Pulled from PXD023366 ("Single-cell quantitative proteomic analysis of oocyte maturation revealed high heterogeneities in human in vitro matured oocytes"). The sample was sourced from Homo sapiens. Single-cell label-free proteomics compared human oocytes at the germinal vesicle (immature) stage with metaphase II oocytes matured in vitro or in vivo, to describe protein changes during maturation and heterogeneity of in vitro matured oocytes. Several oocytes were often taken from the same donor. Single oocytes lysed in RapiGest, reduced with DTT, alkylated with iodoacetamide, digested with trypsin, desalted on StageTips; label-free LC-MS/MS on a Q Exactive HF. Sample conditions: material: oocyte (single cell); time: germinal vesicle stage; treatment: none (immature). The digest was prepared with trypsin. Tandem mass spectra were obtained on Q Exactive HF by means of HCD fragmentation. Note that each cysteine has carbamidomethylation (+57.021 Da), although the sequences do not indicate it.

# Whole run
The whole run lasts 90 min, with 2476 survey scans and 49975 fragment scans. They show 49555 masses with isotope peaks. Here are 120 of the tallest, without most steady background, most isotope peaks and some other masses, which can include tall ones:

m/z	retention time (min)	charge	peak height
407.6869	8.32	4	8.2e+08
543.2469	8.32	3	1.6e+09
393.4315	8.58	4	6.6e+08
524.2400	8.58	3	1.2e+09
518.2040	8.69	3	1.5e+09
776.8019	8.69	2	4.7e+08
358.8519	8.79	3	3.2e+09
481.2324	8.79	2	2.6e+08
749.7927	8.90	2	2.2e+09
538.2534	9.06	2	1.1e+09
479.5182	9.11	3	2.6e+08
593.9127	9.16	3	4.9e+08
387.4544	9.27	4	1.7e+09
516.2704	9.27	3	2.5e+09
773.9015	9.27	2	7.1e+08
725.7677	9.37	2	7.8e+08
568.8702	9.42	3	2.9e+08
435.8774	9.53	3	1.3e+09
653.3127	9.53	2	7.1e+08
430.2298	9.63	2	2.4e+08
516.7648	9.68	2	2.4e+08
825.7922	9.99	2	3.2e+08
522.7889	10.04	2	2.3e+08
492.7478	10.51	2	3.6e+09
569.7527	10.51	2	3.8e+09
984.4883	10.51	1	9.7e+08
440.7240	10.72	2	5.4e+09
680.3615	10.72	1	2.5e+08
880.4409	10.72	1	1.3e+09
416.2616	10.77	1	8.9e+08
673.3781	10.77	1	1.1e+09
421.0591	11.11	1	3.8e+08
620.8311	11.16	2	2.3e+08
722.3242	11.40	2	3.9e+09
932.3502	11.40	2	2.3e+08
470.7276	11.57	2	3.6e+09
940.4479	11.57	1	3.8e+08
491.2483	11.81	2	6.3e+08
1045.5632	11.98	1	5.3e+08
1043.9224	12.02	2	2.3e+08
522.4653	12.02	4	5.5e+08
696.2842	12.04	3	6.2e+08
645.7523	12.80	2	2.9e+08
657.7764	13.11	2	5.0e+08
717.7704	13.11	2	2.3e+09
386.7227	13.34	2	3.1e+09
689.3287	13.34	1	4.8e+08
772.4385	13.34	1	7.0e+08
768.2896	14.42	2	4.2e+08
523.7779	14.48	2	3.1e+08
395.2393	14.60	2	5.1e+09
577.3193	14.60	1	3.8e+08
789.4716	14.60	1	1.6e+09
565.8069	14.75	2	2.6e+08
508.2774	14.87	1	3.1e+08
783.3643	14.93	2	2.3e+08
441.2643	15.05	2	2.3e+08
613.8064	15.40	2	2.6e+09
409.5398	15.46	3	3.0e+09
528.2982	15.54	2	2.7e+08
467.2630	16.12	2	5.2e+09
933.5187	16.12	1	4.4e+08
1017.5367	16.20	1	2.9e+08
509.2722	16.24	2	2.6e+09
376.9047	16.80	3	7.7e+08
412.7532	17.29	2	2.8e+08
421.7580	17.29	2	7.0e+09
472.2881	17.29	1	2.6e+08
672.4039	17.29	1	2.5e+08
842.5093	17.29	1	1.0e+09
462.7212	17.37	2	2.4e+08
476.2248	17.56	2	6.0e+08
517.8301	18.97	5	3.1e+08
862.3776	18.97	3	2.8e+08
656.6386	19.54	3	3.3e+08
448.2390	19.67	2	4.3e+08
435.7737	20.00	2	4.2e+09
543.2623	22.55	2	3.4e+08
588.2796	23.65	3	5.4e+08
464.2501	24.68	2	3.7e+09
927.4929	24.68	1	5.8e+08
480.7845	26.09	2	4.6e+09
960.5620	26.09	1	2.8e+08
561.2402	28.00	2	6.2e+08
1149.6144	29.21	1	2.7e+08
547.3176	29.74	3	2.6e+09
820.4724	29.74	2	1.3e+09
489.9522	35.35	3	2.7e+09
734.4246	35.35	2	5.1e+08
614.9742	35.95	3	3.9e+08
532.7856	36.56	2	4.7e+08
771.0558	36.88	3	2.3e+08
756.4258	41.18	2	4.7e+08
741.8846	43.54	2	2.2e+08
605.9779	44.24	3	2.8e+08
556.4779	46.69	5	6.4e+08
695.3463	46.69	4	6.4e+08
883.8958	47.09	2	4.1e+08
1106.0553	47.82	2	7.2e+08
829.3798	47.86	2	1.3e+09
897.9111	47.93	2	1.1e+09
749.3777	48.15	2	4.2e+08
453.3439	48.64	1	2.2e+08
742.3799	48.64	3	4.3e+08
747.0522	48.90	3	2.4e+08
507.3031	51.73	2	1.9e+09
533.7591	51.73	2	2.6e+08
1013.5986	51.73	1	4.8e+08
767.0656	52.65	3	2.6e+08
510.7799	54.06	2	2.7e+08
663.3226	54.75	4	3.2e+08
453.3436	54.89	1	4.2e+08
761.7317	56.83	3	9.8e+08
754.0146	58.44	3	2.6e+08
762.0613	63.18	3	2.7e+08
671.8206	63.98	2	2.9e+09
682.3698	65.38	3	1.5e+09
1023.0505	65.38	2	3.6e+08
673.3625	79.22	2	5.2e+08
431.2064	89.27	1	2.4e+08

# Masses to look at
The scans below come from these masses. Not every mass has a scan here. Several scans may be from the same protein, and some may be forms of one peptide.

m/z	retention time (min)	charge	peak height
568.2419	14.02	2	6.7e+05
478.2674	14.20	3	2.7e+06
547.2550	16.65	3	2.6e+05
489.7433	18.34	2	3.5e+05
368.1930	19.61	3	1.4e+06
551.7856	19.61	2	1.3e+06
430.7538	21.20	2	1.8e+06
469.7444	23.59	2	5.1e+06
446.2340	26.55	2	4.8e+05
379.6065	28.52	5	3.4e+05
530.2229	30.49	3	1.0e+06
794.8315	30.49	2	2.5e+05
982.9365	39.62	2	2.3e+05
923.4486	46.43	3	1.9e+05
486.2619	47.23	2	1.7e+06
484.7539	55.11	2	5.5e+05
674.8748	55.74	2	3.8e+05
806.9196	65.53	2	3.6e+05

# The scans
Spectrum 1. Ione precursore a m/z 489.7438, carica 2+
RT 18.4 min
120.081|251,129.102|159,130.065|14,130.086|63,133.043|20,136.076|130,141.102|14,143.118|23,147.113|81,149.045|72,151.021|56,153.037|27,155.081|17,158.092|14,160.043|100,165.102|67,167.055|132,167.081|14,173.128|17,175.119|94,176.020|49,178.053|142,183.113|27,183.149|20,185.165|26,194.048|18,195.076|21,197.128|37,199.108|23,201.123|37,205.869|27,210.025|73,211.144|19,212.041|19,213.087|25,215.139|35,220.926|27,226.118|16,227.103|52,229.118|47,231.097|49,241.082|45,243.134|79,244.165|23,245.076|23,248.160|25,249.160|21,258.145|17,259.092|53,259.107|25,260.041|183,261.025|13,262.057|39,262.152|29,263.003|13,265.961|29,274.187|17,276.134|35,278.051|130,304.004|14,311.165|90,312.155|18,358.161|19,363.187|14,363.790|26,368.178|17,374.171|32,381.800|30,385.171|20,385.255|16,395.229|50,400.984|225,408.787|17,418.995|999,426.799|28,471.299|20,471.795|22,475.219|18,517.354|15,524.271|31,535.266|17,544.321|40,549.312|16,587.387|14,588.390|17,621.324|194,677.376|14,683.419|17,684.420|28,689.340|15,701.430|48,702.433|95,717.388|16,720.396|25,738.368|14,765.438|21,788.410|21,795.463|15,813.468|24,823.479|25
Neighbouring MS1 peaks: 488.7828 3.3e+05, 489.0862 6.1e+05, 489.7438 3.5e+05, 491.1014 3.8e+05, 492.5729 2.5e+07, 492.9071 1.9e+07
What each peak is:
147.113: y1
248.160: y2
395.229: y3
524.271: y4
621.324: y5
311.165: y5++
720.396: y6
259.092: b2
358.161: b3
129.102: y1-H2O
130.086: y1-NH3
241.082: b2-H2O
231.097: a2
120.081: imm(F)
Proposed sequence: EEVPEFTK
Probability: 99%
Alternative assignments: none in contention
From: NADPH--cytochrome P450 reductase (POR, P16435)

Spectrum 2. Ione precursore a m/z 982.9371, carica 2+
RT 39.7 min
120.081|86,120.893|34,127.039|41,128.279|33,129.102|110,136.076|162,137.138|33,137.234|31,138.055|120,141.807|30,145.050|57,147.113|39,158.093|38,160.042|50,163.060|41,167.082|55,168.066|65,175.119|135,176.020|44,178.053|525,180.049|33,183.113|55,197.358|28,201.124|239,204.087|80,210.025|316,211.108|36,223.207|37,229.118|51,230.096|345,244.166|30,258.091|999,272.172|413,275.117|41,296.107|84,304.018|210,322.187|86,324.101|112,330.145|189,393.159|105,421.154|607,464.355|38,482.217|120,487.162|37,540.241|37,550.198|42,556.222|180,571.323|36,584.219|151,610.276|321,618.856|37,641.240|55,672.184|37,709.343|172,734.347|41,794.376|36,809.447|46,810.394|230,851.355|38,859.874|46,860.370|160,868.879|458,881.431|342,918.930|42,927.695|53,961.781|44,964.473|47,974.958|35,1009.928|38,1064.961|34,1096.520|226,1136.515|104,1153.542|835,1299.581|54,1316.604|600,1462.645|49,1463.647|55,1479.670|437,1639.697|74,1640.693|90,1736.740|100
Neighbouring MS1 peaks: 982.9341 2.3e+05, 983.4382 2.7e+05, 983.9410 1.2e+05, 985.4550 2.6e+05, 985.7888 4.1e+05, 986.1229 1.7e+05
What each peak is:
175.119: y1
322.187: y2
482.217: y3
610.276: y4
709.343: y5
810.394: y6
881.431: y7
1096.520: y9
1153.542: y10
1316.604: y11
1479.670: y12
1639.697: y13
1736.740: y14
868.879: y14++
229.118: b2
158.093: y1-NH3
964.473: y8-H2O
1136.515: y10-NH3
1299.581: y11-NH3
1462.645: y12-NH3
859.874: y14-H2O++
860.370: y14-NH3++
211.108: b2-H2O
201.124: a2
230.096: PC-CO internal
258.091: PC internal
296.107: CY-CO internal
324.101: CY internal
421.154: PCY internal
487.162: CYY internal
584.219: PCYY internal
641.240: PCYYG internal
120.081: imm(F)
136.076: imm(Y)
1463.647: y12-NH3 M+1
1640.693: y13 M+1
Proposed sequence: EVPCYYGNTATVQCFR
Probability: 99%
Alternative assignments: none in contention
From: Zona pellucida sperm-binding protein 1 (ZP1, P60852)

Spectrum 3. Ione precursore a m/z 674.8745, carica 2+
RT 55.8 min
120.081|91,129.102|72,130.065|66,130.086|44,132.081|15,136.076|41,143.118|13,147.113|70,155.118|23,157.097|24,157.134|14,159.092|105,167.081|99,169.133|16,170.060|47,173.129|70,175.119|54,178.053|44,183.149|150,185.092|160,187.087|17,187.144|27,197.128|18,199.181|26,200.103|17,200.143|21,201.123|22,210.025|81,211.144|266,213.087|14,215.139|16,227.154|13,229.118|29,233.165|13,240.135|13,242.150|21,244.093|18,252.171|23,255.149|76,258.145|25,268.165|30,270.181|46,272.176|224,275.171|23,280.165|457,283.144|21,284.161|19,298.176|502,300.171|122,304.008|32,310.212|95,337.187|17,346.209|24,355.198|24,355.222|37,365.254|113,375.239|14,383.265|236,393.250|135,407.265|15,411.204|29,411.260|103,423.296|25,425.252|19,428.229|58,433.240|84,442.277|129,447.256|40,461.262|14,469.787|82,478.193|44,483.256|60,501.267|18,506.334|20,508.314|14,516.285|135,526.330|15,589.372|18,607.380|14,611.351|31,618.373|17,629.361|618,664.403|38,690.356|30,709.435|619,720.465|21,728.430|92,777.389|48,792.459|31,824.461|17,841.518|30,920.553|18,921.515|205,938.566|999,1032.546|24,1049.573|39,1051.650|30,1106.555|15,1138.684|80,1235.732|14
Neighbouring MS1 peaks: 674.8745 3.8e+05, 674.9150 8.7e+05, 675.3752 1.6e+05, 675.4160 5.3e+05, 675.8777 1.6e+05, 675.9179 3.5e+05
What each peak is:
175.119: y1
442.277: y4
709.435: y7
355.222: y7++
824.461: y8
921.515: y9
461.262: y9++
1049.573: y10
300.171: b2
428.229: b3
425.252: y4-NH3
1032.546: y10-NH3
516.285: y10-H2O++
411.204: b3-NH3
272.176: a2
268.165: PGL internal
159.092: imm(W)
Proposed sequence: WLQPDPGLPGLR
Probability: 99%
Alternative assignments: none in contention
From: Zona pellucida sperm-binding protein 1 (ZP1, P60852)
Looks chimeric with: LPSIPLVPVSAQK, 2+, precursor 674.91. Ions: y1 147.113, b2 211.144, y2 275.171, b3 298.176, y3 346.209, b4 411.260, y4 433.240, b5 508.314, y6 629.361, b7 720.465, y7 728.430, y8 841.518, y9 938.566, y10 1051.650, y11 1138.684, y12 1235.732

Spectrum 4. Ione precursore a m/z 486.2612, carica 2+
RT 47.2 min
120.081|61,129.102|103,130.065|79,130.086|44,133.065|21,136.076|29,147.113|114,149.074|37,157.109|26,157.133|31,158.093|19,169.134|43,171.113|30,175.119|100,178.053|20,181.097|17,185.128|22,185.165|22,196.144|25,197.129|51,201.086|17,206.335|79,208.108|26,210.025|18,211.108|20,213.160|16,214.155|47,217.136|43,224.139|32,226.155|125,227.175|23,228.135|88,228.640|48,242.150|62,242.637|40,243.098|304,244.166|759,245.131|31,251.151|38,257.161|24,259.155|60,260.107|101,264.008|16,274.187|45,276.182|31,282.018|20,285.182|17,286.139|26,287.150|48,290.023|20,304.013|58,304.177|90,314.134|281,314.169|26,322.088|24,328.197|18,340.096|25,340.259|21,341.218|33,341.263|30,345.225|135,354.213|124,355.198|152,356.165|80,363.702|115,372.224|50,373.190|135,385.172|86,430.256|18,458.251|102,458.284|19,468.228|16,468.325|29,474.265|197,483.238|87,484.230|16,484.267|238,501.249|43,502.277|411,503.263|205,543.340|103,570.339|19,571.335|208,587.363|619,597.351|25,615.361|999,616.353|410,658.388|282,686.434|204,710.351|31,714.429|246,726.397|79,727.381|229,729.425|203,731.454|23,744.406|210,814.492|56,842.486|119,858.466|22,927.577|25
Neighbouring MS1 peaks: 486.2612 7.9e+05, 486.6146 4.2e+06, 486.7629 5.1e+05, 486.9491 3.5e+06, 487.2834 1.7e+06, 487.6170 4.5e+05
What each peak is:
175.119: y1
274.187: y2
345.225: y3
474.265: y4
658.388: y6
729.425: y7
858.466: y8
243.098: b2
314.134: b3
385.172: b4
157.109: y1-H2O
158.093: y1-NH3
257.161: y2-NH3
328.197: y3-NH3
286.139: a3
Proposed sequence: (+42.01)-AEAALEAVR
Probability: 99%
Alternative assignments: none in contention
From: Bifunctional peptidase and (3S)-lysyl hydroxylase JMJD7 (JMJD7, P0C870) (or a close relative)
Looks chimeric with: RFPTLVQLMQPK, 3+, precursor 486.61. Ions: y1 147.113, y2 244.166, b2 304.177, y3 372.224, b4 502.277, y4 503.263, b5 615.361, b6 714.429, y6 744.406, b7 842.486

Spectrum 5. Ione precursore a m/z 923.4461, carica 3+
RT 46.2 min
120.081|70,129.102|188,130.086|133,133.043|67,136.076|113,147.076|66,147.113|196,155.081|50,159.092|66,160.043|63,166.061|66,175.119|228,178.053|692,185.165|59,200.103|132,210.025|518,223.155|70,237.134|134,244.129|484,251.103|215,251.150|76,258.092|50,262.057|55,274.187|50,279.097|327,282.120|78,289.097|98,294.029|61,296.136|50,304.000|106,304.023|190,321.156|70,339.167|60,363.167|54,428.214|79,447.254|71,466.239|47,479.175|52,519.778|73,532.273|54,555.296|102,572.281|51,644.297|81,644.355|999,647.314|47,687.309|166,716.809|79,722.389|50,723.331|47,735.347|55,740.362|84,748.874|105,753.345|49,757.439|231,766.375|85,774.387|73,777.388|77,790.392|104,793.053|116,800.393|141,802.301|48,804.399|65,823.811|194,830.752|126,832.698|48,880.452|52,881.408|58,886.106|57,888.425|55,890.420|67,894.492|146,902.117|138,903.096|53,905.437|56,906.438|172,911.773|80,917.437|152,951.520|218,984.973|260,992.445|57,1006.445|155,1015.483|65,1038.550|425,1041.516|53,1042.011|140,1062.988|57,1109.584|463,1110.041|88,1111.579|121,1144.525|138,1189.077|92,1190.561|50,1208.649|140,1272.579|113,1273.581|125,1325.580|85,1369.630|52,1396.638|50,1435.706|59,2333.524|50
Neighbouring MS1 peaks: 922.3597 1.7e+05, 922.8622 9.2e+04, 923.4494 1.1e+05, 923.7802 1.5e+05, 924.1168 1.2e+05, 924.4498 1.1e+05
What each peak is:
175.119: y1
274.187: y2
644.355: y5
757.439: y6
894.492: y7
951.520: y8
1038.550: y9
519.778: y9++
1109.584: y10
555.296: y10++
1208.649: y11
748.874: y13++
984.973: y17++
1041.516: y18++
1110.041: y19++
1189.077: y21++
793.053: y21+++
830.752: y22+++
279.097: b2
687.309: b6
800.393: b7
1015.483: b9
1144.525: b10
1272.579: b11
716.809: b12++
1006.445: b18++
1062.988: b19++
740.362: y13-NH3++
804.399: y14-NH3++
251.103: a2
917.437: p-H2O+++
223.155: HL-CO internal
251.150: HL internal
258.092: PC internal
282.120: SGH internal
289.097: QC internal
296.136: GTH internal
466.239: HLSQ internal
133.043: imm(C(cam))
136.076: imm(Y)
1273.581: b11 M+1
Proposed sequence: DYIGTHLSQEQCQVASGHLPCIVR
Probability: 99%
Alternative assignments: none in contention
From: Zona pellucida sperm-binding protein 1 (ZP1, P60852)

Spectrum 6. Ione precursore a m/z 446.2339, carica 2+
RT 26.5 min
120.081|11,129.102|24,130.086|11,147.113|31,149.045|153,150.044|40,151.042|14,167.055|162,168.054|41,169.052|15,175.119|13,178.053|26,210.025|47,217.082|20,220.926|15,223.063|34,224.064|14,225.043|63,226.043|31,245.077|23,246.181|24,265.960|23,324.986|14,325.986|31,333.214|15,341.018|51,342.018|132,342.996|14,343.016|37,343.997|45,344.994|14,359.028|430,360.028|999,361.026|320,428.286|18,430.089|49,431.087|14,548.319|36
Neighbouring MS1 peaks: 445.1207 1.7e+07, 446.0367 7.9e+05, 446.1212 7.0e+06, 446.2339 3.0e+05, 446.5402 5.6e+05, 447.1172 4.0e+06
What each peak is:
175.119: y1
548.319: y4
245.077: b2
217.082: a2
Proposed sequence: DEVPYLR
Probability: 90%
Alternative assignments: none in contention
From: Cytosol aminopeptidase (LAP3, P28838)

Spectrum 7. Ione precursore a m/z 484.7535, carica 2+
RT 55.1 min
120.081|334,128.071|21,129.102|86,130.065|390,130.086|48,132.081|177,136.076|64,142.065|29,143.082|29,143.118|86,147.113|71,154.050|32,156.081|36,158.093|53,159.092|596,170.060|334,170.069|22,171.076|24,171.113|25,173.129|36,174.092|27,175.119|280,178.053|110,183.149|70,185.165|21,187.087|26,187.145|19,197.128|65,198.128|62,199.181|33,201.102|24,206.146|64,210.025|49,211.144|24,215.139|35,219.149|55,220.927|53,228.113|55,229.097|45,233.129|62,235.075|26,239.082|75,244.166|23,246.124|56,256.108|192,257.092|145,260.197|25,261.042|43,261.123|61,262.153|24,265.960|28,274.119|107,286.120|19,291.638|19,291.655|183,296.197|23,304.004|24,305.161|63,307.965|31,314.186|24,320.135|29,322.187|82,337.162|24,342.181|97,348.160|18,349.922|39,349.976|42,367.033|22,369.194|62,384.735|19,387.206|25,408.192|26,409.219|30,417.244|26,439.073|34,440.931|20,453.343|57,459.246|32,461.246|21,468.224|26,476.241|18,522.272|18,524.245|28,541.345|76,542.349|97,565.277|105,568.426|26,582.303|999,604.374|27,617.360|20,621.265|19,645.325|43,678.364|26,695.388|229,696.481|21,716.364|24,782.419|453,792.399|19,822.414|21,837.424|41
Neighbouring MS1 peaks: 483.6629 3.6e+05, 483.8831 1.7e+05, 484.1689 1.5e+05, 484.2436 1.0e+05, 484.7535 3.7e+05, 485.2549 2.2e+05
What each peak is:
175.119: y1
322.187: y2
582.303: y4
291.655: y4++
695.388: y5
782.419: y6
274.119: b2
387.206: b3
158.093: y1-NH3
305.161: y2-NH3
468.224: y3-NH3
565.277: y4-NH3
678.364: y5-NH3
256.108: b2-H2O
369.194: b3-H2O
246.124: a2
476.241: p-NH3++
183.149: LP-CO internal
211.144: LP internal
233.129: PY-CO internal
261.123: PY internal
408.192: PYF internal
120.081: imm(F)
136.076: imm(Y)
159.092: imm(W)
Proposed sequence: WSLPYFR
Probability: 99%
Alternative assignments: none in contention
From: Bifunctional peptidase and (3S)-lysyl hydroxylase JMJD7 (JMJD7, P0C870) (or a close relative)

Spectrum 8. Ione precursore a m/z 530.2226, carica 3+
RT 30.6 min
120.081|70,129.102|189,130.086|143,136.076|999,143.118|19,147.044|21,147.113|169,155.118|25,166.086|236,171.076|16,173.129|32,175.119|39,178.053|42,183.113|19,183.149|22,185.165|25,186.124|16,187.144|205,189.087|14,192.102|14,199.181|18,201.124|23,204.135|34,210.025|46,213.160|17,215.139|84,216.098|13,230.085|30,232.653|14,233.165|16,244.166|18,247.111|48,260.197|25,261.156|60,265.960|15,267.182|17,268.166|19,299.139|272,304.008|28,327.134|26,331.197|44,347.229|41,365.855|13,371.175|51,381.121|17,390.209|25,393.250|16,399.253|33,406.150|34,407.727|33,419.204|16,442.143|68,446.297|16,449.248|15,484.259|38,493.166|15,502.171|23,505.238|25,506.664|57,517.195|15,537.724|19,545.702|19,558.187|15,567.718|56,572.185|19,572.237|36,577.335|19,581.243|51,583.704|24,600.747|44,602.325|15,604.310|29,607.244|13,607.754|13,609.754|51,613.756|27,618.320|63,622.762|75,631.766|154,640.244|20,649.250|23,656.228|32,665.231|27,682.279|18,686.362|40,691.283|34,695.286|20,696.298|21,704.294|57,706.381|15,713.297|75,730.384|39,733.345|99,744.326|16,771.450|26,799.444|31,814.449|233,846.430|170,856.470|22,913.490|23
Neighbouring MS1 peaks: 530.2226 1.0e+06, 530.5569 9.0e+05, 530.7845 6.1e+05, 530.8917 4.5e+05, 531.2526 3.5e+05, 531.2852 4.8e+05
What each peak is:
147.113: y1
260.197: y2
347.229: y3
446.297: y4
577.335: y5
744.326: y6
537.724: y10++
581.243: y11++
631.766: y12++
713.297: y13++
327.134: b2
129.102: y1-H2O
130.086: y1-NH3
215.139: y4-NH3++
572.237: y11-H2O++
622.762: y12-H2O++
704.294: y13-H2O++
299.139: a2
171.076: TS-H2O internal
173.129: SL-CO internal
183.113: SL-H2O internal
189.087: TS internal
201.124: SL internal
216.098: ASG internal
136.076: imm(Y)
Proposed sequence: YYTSASGDEMVSLK and a calcium ion in place of two protons (+37.947 Da), position not fixed by the fragments
Probability: 90%
Alternative assignments: none in contention
From: Heat shock protein HSP 90-alpha (HSP90AA1, P07900)

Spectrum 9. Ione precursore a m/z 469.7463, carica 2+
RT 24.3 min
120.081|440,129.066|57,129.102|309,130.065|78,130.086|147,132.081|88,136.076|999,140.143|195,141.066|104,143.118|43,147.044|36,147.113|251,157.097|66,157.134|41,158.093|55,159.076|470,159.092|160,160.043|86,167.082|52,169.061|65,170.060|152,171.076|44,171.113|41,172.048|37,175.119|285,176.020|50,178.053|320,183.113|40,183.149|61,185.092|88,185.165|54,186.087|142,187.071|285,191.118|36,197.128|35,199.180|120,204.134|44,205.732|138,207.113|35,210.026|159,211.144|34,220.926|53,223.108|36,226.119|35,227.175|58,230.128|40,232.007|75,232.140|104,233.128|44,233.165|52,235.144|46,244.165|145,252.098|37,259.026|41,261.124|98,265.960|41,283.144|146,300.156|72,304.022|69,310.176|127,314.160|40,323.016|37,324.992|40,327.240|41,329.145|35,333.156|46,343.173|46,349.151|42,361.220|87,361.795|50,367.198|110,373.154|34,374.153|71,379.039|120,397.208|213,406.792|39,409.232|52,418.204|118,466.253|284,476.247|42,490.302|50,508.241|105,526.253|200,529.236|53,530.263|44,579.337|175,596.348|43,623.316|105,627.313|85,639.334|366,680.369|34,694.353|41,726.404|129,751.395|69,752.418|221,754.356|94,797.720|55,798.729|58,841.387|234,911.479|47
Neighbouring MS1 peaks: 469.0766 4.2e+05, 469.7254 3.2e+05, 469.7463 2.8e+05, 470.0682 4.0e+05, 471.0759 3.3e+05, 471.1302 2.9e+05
What each peak is:
147.113: y1
310.176: y2
397.208: y3
526.253: y4
639.334: y5
752.418: y6
187.071: b2
300.156: b3
129.102: y1-H2O
130.086: y1-NH3
508.241: y4-H2O
169.061: b2-H2O
159.076: a2
136.076: imm(Y)
Proposed sequence: DALLESYK
Probability: 99%
Alternative assignments: none in contention
From: Serine/threonine-protein kinase 31 (STK31, Q9BXU1)

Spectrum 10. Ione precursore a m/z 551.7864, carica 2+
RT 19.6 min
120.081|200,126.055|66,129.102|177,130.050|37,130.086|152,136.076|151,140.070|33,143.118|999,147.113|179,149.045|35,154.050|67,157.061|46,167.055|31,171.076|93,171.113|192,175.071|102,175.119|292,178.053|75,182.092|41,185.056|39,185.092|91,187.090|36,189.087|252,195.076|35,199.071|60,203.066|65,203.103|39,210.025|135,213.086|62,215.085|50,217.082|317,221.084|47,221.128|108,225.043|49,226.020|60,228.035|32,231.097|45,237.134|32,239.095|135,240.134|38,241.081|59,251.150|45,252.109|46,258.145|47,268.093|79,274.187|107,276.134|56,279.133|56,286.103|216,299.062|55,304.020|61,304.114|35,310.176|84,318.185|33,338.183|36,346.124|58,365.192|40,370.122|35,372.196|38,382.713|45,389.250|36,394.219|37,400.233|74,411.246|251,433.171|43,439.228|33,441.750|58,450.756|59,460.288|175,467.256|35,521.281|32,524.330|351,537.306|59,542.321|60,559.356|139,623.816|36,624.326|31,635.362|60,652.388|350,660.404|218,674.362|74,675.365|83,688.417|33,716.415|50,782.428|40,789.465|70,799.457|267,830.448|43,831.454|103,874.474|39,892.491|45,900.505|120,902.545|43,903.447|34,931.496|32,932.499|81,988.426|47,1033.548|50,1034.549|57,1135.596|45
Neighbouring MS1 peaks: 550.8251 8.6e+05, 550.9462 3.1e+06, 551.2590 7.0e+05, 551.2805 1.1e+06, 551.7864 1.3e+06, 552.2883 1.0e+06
What each peak is:
175.119: y1
274.187: y2
411.246: y3
524.330: y4
652.388: y5
799.457: y6
400.233: y6++
900.505: y7
450.756: y7++
203.066: b2
304.114: b3
394.219: y3-NH3
635.362: y5-NH3
318.185: y5-NH3++
782.428: y6-NH3
441.750: y7-H2O++
185.056: b2-H2O
286.103: b3-H2O
433.171: b4-H2O
175.071: a2
120.081: imm(F)
Proposed sequence: DSTFQLHVR
Probability: 99%
Alternative assignments: none in contention
From: Zona pellucida sperm-binding protein 1 (ZP1, P60852)

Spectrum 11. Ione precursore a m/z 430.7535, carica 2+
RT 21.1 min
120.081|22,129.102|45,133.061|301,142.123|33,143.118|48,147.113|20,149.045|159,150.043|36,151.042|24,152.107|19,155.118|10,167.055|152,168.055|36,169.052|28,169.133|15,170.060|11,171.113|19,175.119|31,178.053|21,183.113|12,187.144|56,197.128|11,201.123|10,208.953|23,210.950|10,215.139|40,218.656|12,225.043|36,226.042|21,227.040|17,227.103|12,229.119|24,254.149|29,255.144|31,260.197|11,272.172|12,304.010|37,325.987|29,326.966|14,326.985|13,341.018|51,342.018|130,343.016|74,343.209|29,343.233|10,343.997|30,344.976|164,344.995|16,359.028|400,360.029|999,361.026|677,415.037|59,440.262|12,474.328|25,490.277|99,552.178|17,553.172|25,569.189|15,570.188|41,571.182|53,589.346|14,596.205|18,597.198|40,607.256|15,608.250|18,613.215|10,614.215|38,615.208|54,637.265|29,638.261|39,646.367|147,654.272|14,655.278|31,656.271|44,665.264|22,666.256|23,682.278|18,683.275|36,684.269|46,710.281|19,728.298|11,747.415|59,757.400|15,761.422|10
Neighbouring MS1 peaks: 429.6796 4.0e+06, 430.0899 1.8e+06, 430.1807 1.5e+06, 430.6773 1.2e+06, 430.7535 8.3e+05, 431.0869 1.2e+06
What each peak is:
175.119: y1
272.172: y2
343.209: y3
490.277: y4
646.367: y6
747.415: y7
215.139: b2
255.144: y2-NH3
197.128: b2-H2O
254.149: b3-H2O
187.144: a2
120.081: imm(F)
Proposed sequence: LTGVFAPR
Probability: 90%
Alternative assignments: none in contention
From: Small ribosomal subunit protein eS4, X isoform (RPS4X, P62701) (or a close relative)

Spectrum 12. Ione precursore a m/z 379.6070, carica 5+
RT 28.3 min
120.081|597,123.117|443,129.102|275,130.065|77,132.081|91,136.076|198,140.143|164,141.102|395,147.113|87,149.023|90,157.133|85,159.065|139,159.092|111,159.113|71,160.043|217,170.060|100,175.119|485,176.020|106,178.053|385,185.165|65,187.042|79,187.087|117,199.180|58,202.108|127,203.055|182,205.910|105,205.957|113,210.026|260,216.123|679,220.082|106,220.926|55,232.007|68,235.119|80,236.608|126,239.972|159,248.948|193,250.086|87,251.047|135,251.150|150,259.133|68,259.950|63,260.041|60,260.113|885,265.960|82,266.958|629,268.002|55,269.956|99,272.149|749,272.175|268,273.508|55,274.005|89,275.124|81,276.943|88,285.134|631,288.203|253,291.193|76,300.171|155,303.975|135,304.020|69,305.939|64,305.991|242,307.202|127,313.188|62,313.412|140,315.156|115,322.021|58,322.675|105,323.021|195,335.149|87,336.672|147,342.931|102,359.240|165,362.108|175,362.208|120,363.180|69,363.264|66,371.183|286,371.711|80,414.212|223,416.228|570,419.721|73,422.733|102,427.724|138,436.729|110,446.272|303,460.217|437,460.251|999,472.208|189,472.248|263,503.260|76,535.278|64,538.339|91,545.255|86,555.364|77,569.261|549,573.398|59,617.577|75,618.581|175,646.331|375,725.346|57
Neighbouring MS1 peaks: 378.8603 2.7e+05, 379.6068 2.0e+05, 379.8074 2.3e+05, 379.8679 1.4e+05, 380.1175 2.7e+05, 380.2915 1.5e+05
What each peak is:
175.119: y1
335.149: y2
472.208: y3
236.608: y3++
569.261: y4
285.134: y4++
725.346: y6
363.180: y6++
419.721: y7++
275.124: b2
535.278: b4
336.672: b5++
436.729: b7++
472.248: b8++
371.183: b6-H2O++
427.724: b7-H2O++
120.081: imm(F)
Proposed sequence: HHFLHSLALLGVPHCR
Probability: 99%
Alternative assignments: none in contention
From: Transmembrane protein 256 (TMEM256, Q8N2U0)

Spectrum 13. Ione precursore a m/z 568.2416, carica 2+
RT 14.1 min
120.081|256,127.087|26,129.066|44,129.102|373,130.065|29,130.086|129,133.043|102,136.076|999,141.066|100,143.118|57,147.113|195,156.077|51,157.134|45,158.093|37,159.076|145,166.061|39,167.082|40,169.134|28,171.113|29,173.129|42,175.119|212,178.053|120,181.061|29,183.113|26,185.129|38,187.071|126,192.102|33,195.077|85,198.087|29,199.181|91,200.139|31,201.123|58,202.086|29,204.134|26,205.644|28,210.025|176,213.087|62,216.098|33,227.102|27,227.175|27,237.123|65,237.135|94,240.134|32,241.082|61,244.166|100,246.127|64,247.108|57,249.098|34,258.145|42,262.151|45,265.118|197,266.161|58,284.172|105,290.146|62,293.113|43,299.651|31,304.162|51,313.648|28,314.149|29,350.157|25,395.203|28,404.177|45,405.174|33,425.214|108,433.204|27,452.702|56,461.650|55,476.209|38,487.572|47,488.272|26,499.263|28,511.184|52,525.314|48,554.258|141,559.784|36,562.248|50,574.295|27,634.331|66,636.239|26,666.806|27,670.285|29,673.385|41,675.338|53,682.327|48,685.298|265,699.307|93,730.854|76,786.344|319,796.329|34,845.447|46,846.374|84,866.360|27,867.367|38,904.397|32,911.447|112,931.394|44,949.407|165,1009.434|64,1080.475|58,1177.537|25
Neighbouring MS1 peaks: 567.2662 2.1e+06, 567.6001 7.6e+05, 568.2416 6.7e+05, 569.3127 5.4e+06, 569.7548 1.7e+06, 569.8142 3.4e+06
What each peak is:
175.119: y1
262.151: y2
425.214: y3
554.258: y4
685.298: y5
786.344: y6
949.407: y7
187.071: b2
158.093: y1-NH3
931.394: y7-H2O
159.076: a2
511.184: MEYS internal
136.076: imm(Y)
Proposed sequence: GEYTMEYSR
Probability: 99%
Alternative assignments: none in contention
From: Elongation factor G, mitochondrial (GFM1, Q96RP9)

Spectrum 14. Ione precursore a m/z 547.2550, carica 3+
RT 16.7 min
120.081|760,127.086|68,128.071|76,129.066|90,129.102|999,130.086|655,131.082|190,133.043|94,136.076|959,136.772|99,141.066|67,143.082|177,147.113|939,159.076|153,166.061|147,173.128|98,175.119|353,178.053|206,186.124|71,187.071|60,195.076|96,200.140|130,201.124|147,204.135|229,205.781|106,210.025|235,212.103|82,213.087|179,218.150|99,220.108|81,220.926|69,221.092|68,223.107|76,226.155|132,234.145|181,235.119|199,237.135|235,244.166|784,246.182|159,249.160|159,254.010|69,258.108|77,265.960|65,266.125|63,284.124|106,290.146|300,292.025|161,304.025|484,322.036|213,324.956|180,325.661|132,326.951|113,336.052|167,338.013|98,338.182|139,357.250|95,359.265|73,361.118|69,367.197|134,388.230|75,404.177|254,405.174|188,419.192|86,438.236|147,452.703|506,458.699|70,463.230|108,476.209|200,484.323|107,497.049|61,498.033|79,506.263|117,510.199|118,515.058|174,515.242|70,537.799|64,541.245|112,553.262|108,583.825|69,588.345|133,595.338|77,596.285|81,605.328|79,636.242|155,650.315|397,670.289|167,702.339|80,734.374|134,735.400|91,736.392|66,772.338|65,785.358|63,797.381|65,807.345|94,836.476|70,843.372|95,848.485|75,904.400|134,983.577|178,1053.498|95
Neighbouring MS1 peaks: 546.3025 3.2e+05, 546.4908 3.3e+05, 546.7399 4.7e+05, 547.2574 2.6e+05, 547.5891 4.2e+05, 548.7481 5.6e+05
What each peak is:
147.113: y1
204.135: y2
367.197: y3
438.236: y4
553.262: y5
650.315: y6
325.661: y6++
797.381: y7
1053.498: y10
159.076: b2
843.372: b9
129.102: y1-H2O
130.086: y1-NH3
186.124: y2-H2O
141.066: b2-H2O
131.082: a2
266.125: GAH internal
284.124: PDA internal
120.081: imm(F)
136.076: imm(Y)
Proposed sequence: ASYGAHGAQFPDAYGK
Probability: 99%
Alternative assignments: none in contention
From: Transmembrane protein 256 (TMEM256, Q8N2U0)

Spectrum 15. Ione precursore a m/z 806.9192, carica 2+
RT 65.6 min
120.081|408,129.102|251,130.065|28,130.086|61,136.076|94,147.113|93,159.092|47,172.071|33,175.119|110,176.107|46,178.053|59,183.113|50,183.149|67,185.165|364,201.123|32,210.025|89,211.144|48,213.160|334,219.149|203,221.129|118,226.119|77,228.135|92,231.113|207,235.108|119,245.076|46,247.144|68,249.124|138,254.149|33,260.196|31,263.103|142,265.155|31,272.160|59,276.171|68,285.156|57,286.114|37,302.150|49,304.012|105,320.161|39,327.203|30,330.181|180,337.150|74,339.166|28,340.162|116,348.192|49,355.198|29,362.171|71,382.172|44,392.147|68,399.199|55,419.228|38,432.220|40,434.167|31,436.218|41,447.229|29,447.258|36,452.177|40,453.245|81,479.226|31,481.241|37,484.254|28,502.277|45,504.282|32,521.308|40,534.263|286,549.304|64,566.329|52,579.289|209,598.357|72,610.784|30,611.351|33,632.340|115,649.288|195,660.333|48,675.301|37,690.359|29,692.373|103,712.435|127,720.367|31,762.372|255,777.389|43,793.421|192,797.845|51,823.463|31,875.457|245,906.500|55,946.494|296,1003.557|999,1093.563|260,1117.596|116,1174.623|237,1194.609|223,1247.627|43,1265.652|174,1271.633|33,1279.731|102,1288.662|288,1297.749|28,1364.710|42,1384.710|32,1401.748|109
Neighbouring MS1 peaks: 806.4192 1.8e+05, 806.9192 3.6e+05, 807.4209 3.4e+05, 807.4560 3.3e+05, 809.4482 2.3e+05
What each peak is:
175.119: y1
447.229: y4
534.263: y5
649.288: y6
762.372: y7
875.457: y8
946.494: y9
1093.563: y10
1194.609: y11
1265.652: y12
1364.710: y13
249.124: b2
348.192: b3
419.228: b4
1247.627: y12-H2O
231.113: b2-H2O
330.181: b3-H2O
720.367: b7-H2O
221.129: a2
254.149: TVA-H2O internal
272.160: TVA internal
302.150: ATF-H2O internal
320.161: ATF internal
120.081: imm(F)
Proposed sequence: FTVATFALLDSGSQR
Probability: 99%
Alternative assignments: none in contention
From: Zona pellucida sperm-binding protein 1 (ZP1, P60852)
Looks chimeric with: LVINGNPITIFQER, 2+, precursor 807.46. Ions: b2 213.160, y3 432.220, y4 579.289, b6 611.351, y5 692.373, y6 793.421, y7 906.500, y8 1003.557, y9 1117.596, y10 1174.623, y11 1288.662, y12 1401.748

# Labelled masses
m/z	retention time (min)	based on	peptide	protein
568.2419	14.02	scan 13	GEYTMEYSR	GFM1
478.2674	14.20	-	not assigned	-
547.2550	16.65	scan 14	ASYGAHGAQFPDAYGK	TMEM256
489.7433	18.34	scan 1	EEVPEFTK	POR
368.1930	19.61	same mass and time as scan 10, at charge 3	DSTFQLHVR	ZP1
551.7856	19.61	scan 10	DSTFQLHVR	ZP1
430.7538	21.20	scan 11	LTGVFAPR	RPS4X (or a close relative)
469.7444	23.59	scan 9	DALLESYK	STK31
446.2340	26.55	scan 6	DEVPYLR	LAP3
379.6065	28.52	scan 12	HHFLHSLALLGVPHCR	TMEM256
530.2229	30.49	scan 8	YYTSASGDEMVSLK, carrying a calcium ion in place of two protons (+37.947 Da) at an undetermined site	HSP90AA1
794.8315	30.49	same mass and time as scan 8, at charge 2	YYTSASGDEMVSLK + a calcium ion in place of two protons (+37.947 Da) (site open)	HSP90AA1
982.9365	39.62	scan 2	EVPCYYGNTATVQCFR	ZP1
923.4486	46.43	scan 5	DYIGTHLSQEQCQVASGHLPCIVR	ZP1
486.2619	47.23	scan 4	(+42.01)-AEAALEAVR	JMJD7 (or a close relative)
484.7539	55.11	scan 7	WSLPYFR	JMJD7 (or a close relative)
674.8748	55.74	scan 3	WLQPDPGLPGLR	ZP1
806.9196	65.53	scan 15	FTVATFALLDSGSQR	ZP1

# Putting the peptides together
- Scans 2, 3, 5, 10 and 15: 5 peptides of Zona pellucida sperm-binding protein 1 (ZP1, P60852). These scans cover residues 27-38, 225-248, 267-282, 367-375 and 505-519 of its 638 residues.
- Scans 4 and 7: 2 peptides of Bifunctional peptidase and (3S)-lysyl hydroxylase JMJD7 (JMJD7, P0C870). These scans cover residues 2-10 and 67-73 of its 316 residues. Each could also come from a close relative.
- Scans 12 and 14: 2 peptides of Transmembrane protein 256 (TMEM256, Q8N2U0). These scans cover residues 23-38 and 47-62 of its 113 residues.